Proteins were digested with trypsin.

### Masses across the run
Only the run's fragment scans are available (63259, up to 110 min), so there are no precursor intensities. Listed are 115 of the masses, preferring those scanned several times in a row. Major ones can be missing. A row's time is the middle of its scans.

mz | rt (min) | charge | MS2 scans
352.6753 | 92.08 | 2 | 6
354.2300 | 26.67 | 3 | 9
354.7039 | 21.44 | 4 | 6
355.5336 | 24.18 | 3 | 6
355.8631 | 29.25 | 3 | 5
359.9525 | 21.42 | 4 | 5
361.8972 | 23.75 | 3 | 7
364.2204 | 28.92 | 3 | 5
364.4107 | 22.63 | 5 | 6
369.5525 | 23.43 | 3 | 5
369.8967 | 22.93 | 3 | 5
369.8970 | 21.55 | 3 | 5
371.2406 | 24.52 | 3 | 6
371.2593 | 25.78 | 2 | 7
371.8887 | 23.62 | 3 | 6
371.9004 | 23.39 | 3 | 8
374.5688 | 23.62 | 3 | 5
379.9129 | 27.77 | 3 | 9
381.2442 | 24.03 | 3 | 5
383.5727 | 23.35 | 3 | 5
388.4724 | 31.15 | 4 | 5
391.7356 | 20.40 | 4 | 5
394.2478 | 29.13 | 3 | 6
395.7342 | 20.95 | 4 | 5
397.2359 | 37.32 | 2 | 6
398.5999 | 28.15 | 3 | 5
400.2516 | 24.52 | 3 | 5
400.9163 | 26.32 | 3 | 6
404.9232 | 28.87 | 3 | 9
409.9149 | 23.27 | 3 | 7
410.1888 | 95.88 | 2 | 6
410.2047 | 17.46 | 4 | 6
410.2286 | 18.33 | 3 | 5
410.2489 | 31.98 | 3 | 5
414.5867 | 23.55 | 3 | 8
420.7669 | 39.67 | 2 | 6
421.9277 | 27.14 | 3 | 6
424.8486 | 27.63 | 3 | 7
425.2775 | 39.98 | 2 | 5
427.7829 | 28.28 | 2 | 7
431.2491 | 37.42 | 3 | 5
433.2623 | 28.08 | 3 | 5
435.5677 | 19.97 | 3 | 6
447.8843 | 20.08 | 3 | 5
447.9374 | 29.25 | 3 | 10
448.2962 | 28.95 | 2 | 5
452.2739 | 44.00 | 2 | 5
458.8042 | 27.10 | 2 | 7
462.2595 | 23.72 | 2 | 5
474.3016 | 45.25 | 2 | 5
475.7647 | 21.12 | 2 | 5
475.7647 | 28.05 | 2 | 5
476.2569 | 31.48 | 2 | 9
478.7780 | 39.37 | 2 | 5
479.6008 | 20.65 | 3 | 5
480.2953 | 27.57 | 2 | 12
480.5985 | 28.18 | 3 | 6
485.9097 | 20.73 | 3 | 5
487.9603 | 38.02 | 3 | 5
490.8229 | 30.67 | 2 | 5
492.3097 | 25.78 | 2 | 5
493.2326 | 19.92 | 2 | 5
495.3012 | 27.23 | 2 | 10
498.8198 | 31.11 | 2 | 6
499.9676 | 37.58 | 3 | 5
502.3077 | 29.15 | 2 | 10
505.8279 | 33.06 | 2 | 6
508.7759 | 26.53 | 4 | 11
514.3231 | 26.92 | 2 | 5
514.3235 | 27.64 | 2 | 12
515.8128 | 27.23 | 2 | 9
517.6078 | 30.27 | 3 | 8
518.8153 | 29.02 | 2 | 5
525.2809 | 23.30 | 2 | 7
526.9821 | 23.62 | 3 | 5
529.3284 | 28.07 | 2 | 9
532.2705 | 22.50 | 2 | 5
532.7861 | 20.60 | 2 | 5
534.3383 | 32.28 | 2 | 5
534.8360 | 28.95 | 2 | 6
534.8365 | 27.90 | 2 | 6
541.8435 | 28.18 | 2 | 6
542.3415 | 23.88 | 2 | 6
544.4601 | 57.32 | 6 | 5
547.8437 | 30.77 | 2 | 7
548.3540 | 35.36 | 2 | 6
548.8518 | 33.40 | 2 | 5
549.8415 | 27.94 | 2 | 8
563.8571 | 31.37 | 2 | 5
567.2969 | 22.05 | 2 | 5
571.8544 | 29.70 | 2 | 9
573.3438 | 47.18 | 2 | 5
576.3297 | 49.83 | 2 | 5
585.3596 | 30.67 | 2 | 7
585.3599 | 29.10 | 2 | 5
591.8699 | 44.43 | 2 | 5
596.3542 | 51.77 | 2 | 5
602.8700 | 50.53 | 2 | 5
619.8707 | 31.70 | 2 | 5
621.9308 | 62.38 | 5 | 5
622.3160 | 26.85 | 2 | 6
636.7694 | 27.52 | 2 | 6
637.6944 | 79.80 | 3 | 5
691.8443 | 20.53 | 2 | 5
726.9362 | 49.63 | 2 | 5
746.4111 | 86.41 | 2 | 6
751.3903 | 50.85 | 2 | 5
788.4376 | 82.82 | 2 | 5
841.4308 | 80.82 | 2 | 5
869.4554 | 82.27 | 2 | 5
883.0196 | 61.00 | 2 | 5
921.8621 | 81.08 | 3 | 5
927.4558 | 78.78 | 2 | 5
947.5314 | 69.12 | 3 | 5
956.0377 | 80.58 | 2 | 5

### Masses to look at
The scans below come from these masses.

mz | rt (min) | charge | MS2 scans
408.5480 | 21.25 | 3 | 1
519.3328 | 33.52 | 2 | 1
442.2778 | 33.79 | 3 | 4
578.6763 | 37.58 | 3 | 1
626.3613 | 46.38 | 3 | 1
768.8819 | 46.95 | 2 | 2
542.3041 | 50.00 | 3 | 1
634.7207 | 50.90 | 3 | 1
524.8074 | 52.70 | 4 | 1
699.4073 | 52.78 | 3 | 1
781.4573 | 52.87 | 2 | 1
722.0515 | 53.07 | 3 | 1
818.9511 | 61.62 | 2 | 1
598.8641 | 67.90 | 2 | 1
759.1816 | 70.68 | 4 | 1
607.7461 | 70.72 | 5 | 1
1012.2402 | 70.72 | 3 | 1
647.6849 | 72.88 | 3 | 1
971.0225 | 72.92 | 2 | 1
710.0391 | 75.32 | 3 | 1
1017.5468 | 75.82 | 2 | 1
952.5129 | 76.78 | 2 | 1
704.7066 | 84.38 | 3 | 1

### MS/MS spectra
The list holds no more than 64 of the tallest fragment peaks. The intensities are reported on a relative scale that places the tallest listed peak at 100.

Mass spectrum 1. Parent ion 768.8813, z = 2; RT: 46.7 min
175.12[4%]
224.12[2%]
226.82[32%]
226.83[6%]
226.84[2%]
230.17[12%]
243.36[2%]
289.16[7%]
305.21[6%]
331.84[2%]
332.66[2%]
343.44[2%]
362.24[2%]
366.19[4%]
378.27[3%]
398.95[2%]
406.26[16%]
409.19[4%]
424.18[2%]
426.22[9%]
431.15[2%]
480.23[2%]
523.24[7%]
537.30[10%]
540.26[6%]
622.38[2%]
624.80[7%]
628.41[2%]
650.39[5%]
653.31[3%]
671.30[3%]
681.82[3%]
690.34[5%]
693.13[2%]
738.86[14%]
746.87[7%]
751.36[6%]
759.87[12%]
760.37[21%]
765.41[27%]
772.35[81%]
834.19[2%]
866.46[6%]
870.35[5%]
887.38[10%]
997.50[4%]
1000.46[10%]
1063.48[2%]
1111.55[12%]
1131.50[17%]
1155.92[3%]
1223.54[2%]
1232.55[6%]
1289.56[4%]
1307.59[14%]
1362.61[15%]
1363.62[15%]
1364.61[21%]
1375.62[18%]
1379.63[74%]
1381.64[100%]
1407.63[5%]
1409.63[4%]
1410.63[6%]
Leading candidate: [+304.2071]-TMLDTMNHGGR
Match probability: 99%
Labelled peaks:
175.12  y1
289.16  y3
305.21  whole tag
378.27  a1
406.26  b1
409.19  y4-NH3
426.22  y4
523.24  y5-NH3
537.30  b2
540.26  y5
622.38  a3
624.80  b8^2
650.39  b3
653.31  b9^2
671.30  y6
681.82  b10^2
759.87  precursor-H2O^2
760.37  precursor-NH3^2
765.41  b4
772.35  y7
866.46  b5
870.35  y8-NH3
887.38  y8
997.50  b6
1000.46  y9
1111.55  b7
1131.50  y10

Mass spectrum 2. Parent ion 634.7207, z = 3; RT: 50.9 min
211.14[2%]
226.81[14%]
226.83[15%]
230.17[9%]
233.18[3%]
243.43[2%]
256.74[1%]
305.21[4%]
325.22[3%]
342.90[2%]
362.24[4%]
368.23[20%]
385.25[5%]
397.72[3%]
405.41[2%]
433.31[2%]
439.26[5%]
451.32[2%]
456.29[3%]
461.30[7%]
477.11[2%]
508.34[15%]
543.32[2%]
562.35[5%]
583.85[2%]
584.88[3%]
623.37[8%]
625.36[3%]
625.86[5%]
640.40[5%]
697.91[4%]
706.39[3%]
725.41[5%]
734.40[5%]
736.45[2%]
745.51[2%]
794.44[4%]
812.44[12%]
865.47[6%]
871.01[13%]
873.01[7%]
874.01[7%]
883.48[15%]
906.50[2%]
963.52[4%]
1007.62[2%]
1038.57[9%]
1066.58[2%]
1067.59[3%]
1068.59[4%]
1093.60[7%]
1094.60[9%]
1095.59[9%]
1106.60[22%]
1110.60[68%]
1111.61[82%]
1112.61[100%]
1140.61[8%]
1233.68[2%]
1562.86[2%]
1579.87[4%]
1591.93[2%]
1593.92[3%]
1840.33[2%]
Leading candidate: [+304.2071]-SNLDK[+304.2071]IN[+0.9840]GK[+304.2071]
Match probability: 75%
Labelled peaks:
305.21  whole tag
433.31  y1-H2O
451.32  y1
508.34  y2
583.85  b5^2
584.88  y5^2
623.37  y3
640.40  b6^2
697.91  b7^2
734.40  b4
736.45  y4

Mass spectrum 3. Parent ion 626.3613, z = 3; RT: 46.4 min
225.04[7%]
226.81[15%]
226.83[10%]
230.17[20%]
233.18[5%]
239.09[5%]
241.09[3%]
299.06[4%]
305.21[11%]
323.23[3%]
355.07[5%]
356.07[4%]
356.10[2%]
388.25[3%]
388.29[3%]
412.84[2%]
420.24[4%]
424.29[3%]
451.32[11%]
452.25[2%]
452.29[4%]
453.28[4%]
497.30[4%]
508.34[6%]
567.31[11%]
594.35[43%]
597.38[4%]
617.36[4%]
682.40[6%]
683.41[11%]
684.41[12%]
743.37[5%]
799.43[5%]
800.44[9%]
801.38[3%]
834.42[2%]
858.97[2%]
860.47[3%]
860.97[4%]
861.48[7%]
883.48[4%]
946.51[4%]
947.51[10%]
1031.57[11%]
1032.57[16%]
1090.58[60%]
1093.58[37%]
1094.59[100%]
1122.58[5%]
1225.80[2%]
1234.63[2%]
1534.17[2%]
Leading candidate: no peptide assigned

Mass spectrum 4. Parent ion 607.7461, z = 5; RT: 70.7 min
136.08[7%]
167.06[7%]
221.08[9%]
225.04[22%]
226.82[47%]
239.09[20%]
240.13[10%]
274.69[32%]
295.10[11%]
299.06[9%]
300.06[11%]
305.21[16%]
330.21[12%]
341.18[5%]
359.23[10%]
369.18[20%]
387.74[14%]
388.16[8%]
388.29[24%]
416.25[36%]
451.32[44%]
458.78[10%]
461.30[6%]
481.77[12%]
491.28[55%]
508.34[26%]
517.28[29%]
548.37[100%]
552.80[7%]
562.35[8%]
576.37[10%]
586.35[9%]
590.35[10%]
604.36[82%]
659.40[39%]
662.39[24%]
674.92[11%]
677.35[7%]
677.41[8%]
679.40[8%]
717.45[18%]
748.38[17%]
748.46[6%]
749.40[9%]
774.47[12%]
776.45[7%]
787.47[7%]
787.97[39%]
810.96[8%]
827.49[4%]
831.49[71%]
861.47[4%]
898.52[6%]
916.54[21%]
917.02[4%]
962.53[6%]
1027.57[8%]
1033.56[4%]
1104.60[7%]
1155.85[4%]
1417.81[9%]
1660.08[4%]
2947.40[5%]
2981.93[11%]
Leading candidate: [+304.2071]-GEILGGMAAVEQPEK[+304.2071]PAAQ[+0.9840]PK[+304.2071]
Match probability: 99%
Labelled peaks:
240.13  internal PAA
274.69  y2^2
305.21  whole tag
369.18  internal PAAQ[+0.9840]
451.32  y1
458.78  y6^2
491.28  b2
548.37  y2
562.35  internal EK[+304.2071]
576.37  a3
586.35  b3-H2O
604.36  b3
659.40  y3-H2O
674.92  y7^2
677.41  y3
717.45  b4
774.47  b5
787.47  internal QPEK[+304.2071]
787.97  y9^2
831.49  b6
916.54  y6
962.53  b7
1033.56  b8
1104.60  b9

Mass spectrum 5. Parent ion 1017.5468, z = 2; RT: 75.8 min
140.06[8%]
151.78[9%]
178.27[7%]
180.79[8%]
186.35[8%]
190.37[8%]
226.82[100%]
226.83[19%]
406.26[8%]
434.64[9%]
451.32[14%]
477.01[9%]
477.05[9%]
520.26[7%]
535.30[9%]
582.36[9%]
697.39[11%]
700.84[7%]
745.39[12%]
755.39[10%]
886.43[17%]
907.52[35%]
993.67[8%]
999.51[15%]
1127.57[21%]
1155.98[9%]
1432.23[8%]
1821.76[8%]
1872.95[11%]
Leading candidate: [+304.2071]-TEYGMIQPIDMK[+304.2071]
Match probability: 99%
Labelled peaks:
406.26  b1
451.32  y1
535.30  b2
582.36  y2
697.39  y3
755.39  b4
886.43  b5
907.52  y5
999.51  b6
1127.57  b7

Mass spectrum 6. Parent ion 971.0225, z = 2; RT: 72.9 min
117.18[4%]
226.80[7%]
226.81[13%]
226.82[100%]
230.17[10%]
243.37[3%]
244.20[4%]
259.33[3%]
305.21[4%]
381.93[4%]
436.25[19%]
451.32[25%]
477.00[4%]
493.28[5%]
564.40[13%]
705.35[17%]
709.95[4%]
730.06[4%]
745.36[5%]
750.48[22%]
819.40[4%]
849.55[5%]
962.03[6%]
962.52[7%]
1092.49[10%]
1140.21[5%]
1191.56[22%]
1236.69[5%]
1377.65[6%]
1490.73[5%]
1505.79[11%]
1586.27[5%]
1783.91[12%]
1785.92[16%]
Leading candidate: [+304.2071]-MGPDNGSEVWLK[+304.2071]
Match probability: 99%
Labelled peaks:
305.21  whole tag
436.25  b1
451.32  y1
493.28  b2
564.40  y2
705.35  b4
750.48  y3
819.40  b5
849.55  y4
962.52  precursor-NH3^2
1092.49  b8
1191.56  b9
1236.69  y8
1377.65  b10
1490.73  b11
1505.79  y11

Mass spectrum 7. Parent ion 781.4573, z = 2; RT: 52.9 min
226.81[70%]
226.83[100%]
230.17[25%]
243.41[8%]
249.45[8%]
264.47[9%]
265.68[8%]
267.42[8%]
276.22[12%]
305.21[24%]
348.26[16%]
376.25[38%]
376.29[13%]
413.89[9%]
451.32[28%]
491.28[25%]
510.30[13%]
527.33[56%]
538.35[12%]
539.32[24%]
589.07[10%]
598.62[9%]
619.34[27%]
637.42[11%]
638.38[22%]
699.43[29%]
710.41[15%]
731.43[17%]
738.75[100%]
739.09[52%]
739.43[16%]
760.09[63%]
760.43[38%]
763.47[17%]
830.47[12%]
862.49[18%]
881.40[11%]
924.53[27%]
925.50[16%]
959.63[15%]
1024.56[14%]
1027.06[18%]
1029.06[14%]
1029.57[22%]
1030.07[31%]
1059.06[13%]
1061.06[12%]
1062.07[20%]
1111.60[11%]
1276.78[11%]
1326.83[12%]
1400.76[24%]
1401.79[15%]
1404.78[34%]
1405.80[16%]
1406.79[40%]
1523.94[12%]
Leading candidate: [+304.2071]-AYVTGEVSK[+304.2071]
Match probability: 99%
Labelled peaks:
305.21  whole tag
348.26  a1
376.25  b1
451.32  y1
538.35  y2
539.32  b2
637.42  y3
638.38  b3
739.43  b4
924.53  y6
925.50  b6
1024.56  b7
1111.60  b8

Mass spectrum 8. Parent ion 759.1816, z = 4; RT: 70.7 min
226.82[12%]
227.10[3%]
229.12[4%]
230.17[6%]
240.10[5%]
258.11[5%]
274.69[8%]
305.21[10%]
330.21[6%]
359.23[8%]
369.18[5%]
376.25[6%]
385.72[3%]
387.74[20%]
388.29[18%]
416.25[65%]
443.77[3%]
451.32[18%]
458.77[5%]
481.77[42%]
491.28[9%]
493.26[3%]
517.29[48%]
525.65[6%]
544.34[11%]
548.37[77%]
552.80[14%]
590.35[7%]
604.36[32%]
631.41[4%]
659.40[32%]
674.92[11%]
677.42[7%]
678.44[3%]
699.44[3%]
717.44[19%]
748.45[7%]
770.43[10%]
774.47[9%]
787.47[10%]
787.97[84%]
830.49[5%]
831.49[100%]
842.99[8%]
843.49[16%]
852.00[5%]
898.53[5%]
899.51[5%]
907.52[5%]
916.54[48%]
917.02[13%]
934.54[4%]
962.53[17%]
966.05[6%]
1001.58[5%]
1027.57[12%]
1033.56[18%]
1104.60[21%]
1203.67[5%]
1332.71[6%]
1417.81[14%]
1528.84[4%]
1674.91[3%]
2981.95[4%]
Relative to scan 4, the neutral mass is about 1.00 Da lighter. The peaks in common include that scan's b5, b6, b7, b8, b9, y1, y2 and y2^2.
Leading candidate: [+304.2071]-GEILGGMAAVEQPEK[+304.2071]PAAQPK[+304.2071]
Match probability: 90%
Labelled peaks:
227.10  internal PE
229.12  internal VE
240.10  internal EQ-H2O
258.11  internal EQ
274.69  y2^2
305.21  whole tag
330.21  y3-NH3^2
451.32  y1
491.28  b2
548.37  y2
604.36  b3
659.40  y3-NH3
699.44  b4-H2O
717.44  b4
774.47  b5
831.49  b6
842.99  y10-NH3^2
898.53  y6-NH3
907.52  y11-NH3^2
934.54  a7
962.53  b7
1033.56  b8
1104.60  b9
1203.67  b10
1332.71  b11

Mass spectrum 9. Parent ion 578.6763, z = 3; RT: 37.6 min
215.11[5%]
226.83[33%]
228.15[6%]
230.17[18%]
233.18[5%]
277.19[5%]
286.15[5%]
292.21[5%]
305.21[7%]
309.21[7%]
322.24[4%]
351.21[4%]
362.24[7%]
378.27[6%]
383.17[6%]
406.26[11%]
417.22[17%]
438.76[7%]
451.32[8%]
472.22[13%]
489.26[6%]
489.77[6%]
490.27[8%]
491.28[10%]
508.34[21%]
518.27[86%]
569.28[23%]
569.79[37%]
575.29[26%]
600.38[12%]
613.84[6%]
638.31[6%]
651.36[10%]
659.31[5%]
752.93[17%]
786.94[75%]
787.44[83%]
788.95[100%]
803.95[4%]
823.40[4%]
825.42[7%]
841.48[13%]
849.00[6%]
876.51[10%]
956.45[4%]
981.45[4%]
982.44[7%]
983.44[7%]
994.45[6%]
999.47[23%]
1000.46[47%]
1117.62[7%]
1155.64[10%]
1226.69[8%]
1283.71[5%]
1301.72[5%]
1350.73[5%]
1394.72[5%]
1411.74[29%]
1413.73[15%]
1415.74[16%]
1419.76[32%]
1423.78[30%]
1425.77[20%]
Leading candidate: [+304.2071]-GVRPGSPAEAGK[+304.2071]
Match probability: 90%
Labelled peaks:
305.21  whole tag
309.21  b3^2
362.24  b1
438.76  y6^2
451.32  y1
508.34  y2
600.38  b3-NH3
613.84  b10^2
841.48  b6-NH3
876.51  y6
1117.62  y9
1155.64  b9
1226.69  b10
1283.71  b11

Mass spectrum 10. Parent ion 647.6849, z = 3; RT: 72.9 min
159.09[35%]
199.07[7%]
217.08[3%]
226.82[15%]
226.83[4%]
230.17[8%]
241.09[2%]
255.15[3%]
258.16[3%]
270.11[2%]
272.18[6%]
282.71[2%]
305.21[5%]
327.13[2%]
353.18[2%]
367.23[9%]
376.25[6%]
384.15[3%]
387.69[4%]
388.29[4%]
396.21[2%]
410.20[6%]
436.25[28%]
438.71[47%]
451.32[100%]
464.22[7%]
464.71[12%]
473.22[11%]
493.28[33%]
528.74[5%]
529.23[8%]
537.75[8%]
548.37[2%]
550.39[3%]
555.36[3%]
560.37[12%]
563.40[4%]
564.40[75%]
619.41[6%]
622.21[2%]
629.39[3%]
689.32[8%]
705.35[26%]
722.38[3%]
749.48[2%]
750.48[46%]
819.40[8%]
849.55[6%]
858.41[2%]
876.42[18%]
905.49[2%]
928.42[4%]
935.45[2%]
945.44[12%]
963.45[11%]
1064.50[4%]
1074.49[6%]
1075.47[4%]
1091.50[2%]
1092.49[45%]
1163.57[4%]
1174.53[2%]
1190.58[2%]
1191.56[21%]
The same neutral mass as scan 6, at another charge and at about the same time. The peaks in common include that scan's b4, b5, b8, b9, y1, y2, y3 and y4.
Leading candidate: [+304.2071]-MGPDNGSEVWLK[+304.2071]
Match probability: 99%
Labelled peaks:
159.09  imm W
199.07  internal SE-H2O
217.08  internal SE
270.11  internal GPD
282.71  y2^2
305.21  whole tag
327.13  internal PDN
367.23  y3-NH3^2
384.15  internal GPDN
436.25  b1
451.32  y1
493.28  b2
564.40  y2
705.35  b4
750.48  y3
819.40  b5
849.55  y4
858.41  b6-H2O
876.42  b6
945.44  b7-H2O
963.45  b7
1064.50  a8
1074.49  b8-H2O
1075.47  b8-NH3
1092.49  b8
1163.57  a9
1174.53  b9-NH3
1191.56  b9

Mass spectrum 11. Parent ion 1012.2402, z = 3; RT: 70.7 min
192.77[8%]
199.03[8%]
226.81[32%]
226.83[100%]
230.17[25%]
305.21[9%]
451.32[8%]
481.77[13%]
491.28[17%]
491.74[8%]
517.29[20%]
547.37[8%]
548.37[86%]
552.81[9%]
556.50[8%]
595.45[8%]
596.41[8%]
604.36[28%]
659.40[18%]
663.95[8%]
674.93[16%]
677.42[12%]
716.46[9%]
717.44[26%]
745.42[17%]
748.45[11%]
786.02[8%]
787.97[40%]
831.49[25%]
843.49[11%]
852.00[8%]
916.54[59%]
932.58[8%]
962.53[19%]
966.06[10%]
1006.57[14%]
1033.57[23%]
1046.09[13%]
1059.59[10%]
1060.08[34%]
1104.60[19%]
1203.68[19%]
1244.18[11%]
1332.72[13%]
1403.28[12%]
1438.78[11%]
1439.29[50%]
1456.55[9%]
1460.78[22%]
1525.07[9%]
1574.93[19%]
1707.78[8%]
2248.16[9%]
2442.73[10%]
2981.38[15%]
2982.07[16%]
The same neutral mass as scan 4, at another charge and at about the same time. Recurring here: scan 4's b8, b9, y1, y2, y3, y6, y7^2 and y9^2.
Leading candidate: [+304.2071]-GEILGGMAAVEQPEK[+304.2071]PAAQ[+0.9840]PK[+304.2071]
Match probability: 99%
Labelled peaks:
305.21  whole tag
451.32  y1
491.28  b2
548.37  y2
604.36  b3
659.40  y3-H2O
674.93  y7^2
677.42  y3
717.44  b4
748.45  y4
787.97  y9^2
831.49  b6
843.49  y10-NH3^2
852.00  y10^2
916.54  y6
962.53  b7
966.06  y12^2
1006.57  precursor-NH3^3
1033.57  b8
1060.08  b15^2
1104.60  b9
1203.68  b10
1244.18  b19^2
1332.72  b11
1460.78  b12
1574.93  y9

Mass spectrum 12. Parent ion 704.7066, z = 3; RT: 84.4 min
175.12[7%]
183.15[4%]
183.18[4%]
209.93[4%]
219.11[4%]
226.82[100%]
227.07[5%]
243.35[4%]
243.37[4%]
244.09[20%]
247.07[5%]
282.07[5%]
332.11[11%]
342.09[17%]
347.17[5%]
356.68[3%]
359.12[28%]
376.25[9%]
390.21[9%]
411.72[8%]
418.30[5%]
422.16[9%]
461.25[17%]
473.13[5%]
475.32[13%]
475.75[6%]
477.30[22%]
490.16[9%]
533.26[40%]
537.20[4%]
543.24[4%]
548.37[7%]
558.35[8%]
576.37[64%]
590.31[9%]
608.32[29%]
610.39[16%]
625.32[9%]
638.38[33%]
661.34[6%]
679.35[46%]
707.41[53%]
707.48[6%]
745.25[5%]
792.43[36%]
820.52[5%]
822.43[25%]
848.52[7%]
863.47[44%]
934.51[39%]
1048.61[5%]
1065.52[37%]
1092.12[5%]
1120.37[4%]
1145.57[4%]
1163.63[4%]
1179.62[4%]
Leading candidate: [+304.2071]-ATVMDQDLAAIAFAQSR
Match probability: 99%
Labelled peaks:
175.12  y1
219.11  internal AF
244.09  internal DQ
247.07  internal MD
347.17  internal FAQ
359.12  internal DQD
376.25  b1
390.21  y3
461.25  y4
477.30  b2
490.16  internal MDQD
548.37  a3
558.35  b3-H2O
576.37  b3
590.31  y5-H2O
608.32  y5
661.34  y6-H2O
679.35  y6
707.41  b4
792.43  y7
822.43  b5
863.47  y8
934.51  y9
1065.52  b7

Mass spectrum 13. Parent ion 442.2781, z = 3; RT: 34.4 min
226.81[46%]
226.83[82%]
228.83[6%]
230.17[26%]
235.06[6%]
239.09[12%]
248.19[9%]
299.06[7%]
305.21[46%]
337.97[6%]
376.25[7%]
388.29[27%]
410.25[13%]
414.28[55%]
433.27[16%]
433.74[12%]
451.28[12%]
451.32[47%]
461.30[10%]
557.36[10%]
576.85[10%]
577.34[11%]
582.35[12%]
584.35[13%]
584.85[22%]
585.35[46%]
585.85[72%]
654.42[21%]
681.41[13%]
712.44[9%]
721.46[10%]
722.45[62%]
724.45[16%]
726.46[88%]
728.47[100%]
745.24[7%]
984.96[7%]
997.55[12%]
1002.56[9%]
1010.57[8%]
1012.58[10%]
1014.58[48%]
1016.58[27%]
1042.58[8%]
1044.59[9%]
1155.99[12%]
Leading candidate: no peptide assigned

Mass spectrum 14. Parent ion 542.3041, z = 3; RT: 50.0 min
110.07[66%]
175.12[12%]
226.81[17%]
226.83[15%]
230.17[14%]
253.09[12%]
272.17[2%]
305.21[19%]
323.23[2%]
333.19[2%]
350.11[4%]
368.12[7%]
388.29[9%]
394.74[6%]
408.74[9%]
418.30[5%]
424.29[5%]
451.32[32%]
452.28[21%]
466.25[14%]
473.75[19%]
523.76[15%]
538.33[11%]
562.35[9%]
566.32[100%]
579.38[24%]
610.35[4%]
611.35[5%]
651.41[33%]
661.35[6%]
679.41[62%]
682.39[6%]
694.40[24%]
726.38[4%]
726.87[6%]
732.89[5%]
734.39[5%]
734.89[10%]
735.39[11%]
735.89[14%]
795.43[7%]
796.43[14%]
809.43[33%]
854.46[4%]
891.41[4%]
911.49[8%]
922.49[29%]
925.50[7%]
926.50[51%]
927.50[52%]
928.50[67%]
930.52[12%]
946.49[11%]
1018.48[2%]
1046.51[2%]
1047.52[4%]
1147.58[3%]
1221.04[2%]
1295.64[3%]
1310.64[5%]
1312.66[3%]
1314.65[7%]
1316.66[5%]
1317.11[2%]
Leading candidate: [+304.2071]-FNIHDDQK[+304.2071]
Match probability: 99%
Labelled peaks:
110.07  imm H
253.09  internal HD
305.21  whole tag
368.12  internal HDD
408.74  b4^2
424.29  a1
451.32  y1
452.28  b1
466.25  b5^2
473.75  y5^2
523.76  b6^2
538.33  a2
562.35  y2-NH3
566.32  b2
579.38  y2
651.41  a3
679.41  b3
694.40  y3
809.43  y4
946.49  y5
1046.51  b6

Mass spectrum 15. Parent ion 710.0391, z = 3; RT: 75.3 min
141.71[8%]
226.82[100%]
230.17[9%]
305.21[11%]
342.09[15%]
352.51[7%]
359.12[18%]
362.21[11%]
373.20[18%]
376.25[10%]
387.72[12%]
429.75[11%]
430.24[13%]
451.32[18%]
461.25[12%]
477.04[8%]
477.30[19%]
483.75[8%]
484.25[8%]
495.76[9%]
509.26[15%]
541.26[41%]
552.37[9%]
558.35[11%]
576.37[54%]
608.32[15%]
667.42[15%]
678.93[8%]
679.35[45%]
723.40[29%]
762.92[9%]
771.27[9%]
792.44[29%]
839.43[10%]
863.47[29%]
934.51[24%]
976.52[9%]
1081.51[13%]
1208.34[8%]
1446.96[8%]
Relative to scan 12, this peptide measures about 16.00 Da heavier. The peaks in common include scan 12's b2, b3, y4, y5, y6, y7, y8 and y9. Moved by the same mass: scan 12's b4 to 723.40, b7 to 1081.51.
Leading candidate: [+304.2071]-ATVM[+15.9949]DQDLAAIAFAQSR
Match probability: 99%
Labelled peaks:
305.21  whole tag
359.12  internal DQD
376.25  b1
461.25  y4
477.30  b2
558.35  b3-H2O
576.37  b3
608.32  y5
679.35  y6
723.40  b4
792.44  y7
863.47  y8
934.51  y9
1081.51  b7

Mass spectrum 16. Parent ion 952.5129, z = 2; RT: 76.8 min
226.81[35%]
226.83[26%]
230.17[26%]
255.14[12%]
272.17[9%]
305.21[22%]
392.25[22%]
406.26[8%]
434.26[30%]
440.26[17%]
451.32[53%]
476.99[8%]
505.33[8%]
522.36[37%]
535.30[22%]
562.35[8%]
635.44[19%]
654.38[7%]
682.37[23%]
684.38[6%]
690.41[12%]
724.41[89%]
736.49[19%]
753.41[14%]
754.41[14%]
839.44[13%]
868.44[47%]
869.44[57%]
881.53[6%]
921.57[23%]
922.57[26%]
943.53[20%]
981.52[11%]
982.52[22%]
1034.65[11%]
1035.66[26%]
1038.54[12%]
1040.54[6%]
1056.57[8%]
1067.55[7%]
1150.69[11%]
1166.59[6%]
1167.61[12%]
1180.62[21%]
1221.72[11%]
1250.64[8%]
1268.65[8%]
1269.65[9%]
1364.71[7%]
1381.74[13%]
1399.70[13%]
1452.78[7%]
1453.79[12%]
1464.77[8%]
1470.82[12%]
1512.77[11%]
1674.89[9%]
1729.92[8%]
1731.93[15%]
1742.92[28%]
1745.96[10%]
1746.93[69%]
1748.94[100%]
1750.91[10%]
Leading candidate: [+304.2071]-SLGQFN[+0.9840]LDGINPAPR
Match probability: 90%
Labelled peaks:
255.14  y2-NH3
272.17  y2
305.21  whole tag
392.25  b1
440.26  y4
505.33  b2
562.35  b3
690.41  b4
724.41  y7
839.44  y8
1067.55  y10
1180.62  b8
1399.70  y13
1464.77  b11
1512.77  y14
1729.92  b14

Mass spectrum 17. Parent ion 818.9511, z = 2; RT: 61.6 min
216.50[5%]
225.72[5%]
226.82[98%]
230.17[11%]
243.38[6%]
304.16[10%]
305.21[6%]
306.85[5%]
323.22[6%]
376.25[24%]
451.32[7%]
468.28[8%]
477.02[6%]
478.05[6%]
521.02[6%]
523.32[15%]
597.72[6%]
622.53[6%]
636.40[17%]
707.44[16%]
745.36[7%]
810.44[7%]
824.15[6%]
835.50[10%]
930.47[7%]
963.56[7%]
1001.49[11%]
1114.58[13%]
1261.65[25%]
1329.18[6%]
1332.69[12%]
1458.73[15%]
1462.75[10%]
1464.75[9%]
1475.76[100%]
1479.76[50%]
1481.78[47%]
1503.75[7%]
Leading candidate: [+304.2071]-AFLAQQQLEER
Match probability: 99%
Labelled peaks:
304.16  y2
305.21  whole tag
376.25  b1
523.32  b2
636.40  b3
707.44  b4
810.44  precursor-NH3^2
835.50  b5
930.47  y7
963.56  b6
1001.49  y8
1114.58  y9
1261.65  y10

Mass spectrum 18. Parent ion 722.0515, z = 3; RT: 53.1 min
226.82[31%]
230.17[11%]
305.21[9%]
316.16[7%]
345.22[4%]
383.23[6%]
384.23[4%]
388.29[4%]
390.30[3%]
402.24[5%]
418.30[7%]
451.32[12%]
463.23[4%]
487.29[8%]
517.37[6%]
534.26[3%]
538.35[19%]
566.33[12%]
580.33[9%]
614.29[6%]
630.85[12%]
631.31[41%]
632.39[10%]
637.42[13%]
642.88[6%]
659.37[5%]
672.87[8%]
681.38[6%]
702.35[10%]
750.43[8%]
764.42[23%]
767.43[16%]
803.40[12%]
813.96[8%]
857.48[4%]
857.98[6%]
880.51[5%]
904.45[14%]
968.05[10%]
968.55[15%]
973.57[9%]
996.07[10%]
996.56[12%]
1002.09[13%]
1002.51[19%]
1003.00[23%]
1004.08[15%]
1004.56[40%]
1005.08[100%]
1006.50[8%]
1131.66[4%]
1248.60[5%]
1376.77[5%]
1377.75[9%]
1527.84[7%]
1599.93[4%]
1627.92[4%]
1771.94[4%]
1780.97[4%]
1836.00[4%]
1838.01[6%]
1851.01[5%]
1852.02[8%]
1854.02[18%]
Leading candidate: [+304.2071]-RVENLGWTTTAPASNSR
Match probability: 99%
Labelled peaks:
305.21  whole tag
316.16  y6^2
345.22  b3^2
402.24  b4^2
463.23  y4
487.29  b6^2
534.26  y5
580.33  b7^2
614.29  y6-NH3
630.85  b8^2
631.31  y6
672.87  b9-NH3^2
681.38  b9^2
702.35  y7
803.40  y8
904.45  y9
973.57  b6
1248.60  y12
1771.94  b14-NH3
Probably mixed in: [+304.2071]-LVDRPTVQANEVSK[+304.2071], 3+, precursor 722.09. Ions: y1 451.32, b2 517.37, y2 538.35, b3 632.39, y3 637.42, y5 880.51, y10 1376.77, b11 1527.84

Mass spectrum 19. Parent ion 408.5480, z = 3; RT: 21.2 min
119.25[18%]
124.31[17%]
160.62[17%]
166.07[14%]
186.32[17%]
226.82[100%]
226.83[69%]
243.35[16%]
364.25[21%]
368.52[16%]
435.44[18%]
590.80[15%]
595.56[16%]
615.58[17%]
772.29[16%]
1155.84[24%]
Leading candidate: unidentified

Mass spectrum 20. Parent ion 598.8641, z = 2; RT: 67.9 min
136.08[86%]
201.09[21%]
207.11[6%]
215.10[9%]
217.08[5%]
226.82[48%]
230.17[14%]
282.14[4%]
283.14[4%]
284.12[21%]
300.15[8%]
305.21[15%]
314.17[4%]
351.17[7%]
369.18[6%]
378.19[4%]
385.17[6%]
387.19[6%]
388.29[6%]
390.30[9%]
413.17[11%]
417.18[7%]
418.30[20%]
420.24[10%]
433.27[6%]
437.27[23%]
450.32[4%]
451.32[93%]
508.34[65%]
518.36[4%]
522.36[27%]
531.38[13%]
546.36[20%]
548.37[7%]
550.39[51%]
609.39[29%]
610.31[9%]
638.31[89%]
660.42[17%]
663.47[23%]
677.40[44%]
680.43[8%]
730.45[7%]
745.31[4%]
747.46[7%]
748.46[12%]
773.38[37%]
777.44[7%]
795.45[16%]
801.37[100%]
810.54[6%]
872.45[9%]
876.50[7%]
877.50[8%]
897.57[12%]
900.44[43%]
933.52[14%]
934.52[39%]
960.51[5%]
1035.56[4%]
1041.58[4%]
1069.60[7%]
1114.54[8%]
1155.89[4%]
Leading candidate: EAVSFLVK[+304.2071]
Match probability: 99%
Labelled peaks:
201.09  b2
282.14  b3-H2O
300.15  b3
305.21  whole tag
369.18  b4-H2O
451.32  y1
550.39  y2
663.47  y3
810.54  y4
897.57  y5

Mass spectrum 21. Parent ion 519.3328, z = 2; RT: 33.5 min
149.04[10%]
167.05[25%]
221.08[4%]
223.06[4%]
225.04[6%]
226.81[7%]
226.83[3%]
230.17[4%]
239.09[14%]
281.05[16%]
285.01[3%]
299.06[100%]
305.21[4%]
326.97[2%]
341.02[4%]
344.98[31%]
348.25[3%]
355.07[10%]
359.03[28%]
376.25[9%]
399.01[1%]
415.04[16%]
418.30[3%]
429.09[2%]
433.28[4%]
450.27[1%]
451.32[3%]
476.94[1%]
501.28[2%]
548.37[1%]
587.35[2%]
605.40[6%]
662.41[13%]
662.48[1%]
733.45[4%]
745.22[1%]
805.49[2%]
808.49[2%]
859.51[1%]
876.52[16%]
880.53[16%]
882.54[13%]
Leading candidate: unknown

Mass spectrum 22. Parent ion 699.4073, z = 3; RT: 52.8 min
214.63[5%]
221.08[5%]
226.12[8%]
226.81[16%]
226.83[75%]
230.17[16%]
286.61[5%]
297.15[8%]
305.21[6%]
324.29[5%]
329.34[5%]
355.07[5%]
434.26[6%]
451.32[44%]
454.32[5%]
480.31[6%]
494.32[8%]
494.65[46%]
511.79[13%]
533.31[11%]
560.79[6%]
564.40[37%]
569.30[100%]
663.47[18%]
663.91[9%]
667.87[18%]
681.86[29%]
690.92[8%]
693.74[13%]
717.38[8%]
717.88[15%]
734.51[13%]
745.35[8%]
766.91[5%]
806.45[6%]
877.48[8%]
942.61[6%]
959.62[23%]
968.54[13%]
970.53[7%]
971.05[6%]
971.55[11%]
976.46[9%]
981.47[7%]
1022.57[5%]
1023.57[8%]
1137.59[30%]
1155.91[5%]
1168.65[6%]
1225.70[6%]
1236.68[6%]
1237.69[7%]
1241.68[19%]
Leading candidate: [+304.2071]-RAQYAQDPQAVLK[+304.2071]
Match probability: 99%
Labelled peaks:
226.12  internal PQ
297.15  internal PQA
305.21  whole tag
451.32  y1
480.31  y6^2
511.79  b6^2
560.79  b7-NH3^2
564.40  y2
569.30  b7^2
663.47  y3
681.86  b9^2
693.74  precursor-NH3^3
717.38  b10^2
734.51  y4
766.91  b11^2
806.45  b4-NH3
877.48  b5-NH3
959.62  y6
1022.57  b6
1137.59  b7

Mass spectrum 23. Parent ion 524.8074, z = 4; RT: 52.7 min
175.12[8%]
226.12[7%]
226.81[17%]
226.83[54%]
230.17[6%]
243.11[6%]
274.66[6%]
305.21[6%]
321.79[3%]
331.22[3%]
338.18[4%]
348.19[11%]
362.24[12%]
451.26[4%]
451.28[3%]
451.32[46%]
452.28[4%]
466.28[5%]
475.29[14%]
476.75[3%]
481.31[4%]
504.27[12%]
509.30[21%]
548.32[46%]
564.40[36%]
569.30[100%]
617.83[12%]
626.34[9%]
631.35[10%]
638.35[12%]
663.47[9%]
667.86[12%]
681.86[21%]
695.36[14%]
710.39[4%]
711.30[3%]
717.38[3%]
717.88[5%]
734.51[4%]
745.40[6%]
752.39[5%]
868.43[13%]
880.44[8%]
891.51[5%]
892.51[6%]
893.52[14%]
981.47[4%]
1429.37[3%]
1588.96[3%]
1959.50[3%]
The same neutral mass as scan 22, in a different charge state and at about the same time. The peaks in common include scan 22's b7^2, b9^2, b10^2, y1, y2, y3 and y4.
Leading candidate: [+304.2071]-RAQYAQDPQAVLK[+304.2071]
Match probability: 99%
Labelled peaks:
305.21  whole tag
451.32  y1
564.40  y2
569.30  b7^2
617.83  b8^2
663.47  y3
681.86  b9^2
710.39  y10-NH3^2
717.38  b10^2
717.88  b10^2 isotope
734.51  y4
Probably mixed in: [+304.2071]-GFEGGQM[+15.9949]PLYR, 3+, precursor 525.60. Ions: y1 175.12, y2 338.18, y3 451.26, b2 509.30, y4 548.32, b3 638.35, b5 752.39, b6 880.44

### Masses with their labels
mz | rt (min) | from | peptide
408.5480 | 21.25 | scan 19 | unknown
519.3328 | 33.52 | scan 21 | unknown
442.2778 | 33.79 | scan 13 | unknown
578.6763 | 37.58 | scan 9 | [+304.2071]-GVRPGSPAEAGK[+304.2071]
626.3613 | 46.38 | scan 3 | unknown
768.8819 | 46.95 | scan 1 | [+304.2071]-TMLDTMNHGGR
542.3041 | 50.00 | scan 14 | [+304.2071]-FNIHDDQK[+304.2071]
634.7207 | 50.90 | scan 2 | [+304.2071]-SNLDK[+304.2071]IN[+0.9840]GK[+304.2071] (uncertain)
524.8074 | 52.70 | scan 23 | [+304.2071]-RAQYAQDPQAVLK[+304.2071]
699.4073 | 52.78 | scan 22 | [+304.2071]-RAQYAQDPQAVLK[+304.2071]
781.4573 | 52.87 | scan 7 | [+304.2071]-AYVTGEVSK[+304.2071]
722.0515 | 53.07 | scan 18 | [+304.2071]-RVENLGWTTTAPASNSR
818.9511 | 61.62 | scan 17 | [+304.2071]-AFLAQQQLEER
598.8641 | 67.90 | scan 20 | EAVSFLVK[+304.2071]
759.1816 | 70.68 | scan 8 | [+304.2071]-GEILGGMAAVEQPEK[+304.2071]PAAQPK[+304.2071]
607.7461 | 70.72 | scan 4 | [+304.2071]-GEILGGMAAVEQPEK[+304.2071]PAAQ[+0.9840]PK[+304.2071]
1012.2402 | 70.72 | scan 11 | [+304.2071]-GEILGGMAAVEQPEK[+304.2071]PAAQ[+0.9840]PK[+304.2071]
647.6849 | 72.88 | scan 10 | [+304.2071]-MGPDNGSEVWLK[+304.2071]
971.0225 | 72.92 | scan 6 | [+304.2071]-MGPDNGSEVWLK[+304.2071]
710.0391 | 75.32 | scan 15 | [+304.2071]-ATVM[+15.9949]DQDLAAIAFAQSR
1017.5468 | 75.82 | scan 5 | [+304.2071]-TEYGMIQPIDMK[+304.2071]
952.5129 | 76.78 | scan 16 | [+304.2071]-SLGQFN[+0.9840]LDGINPAPR
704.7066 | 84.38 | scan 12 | [+304.2071]-ATVMDQDLAAIAFAQSR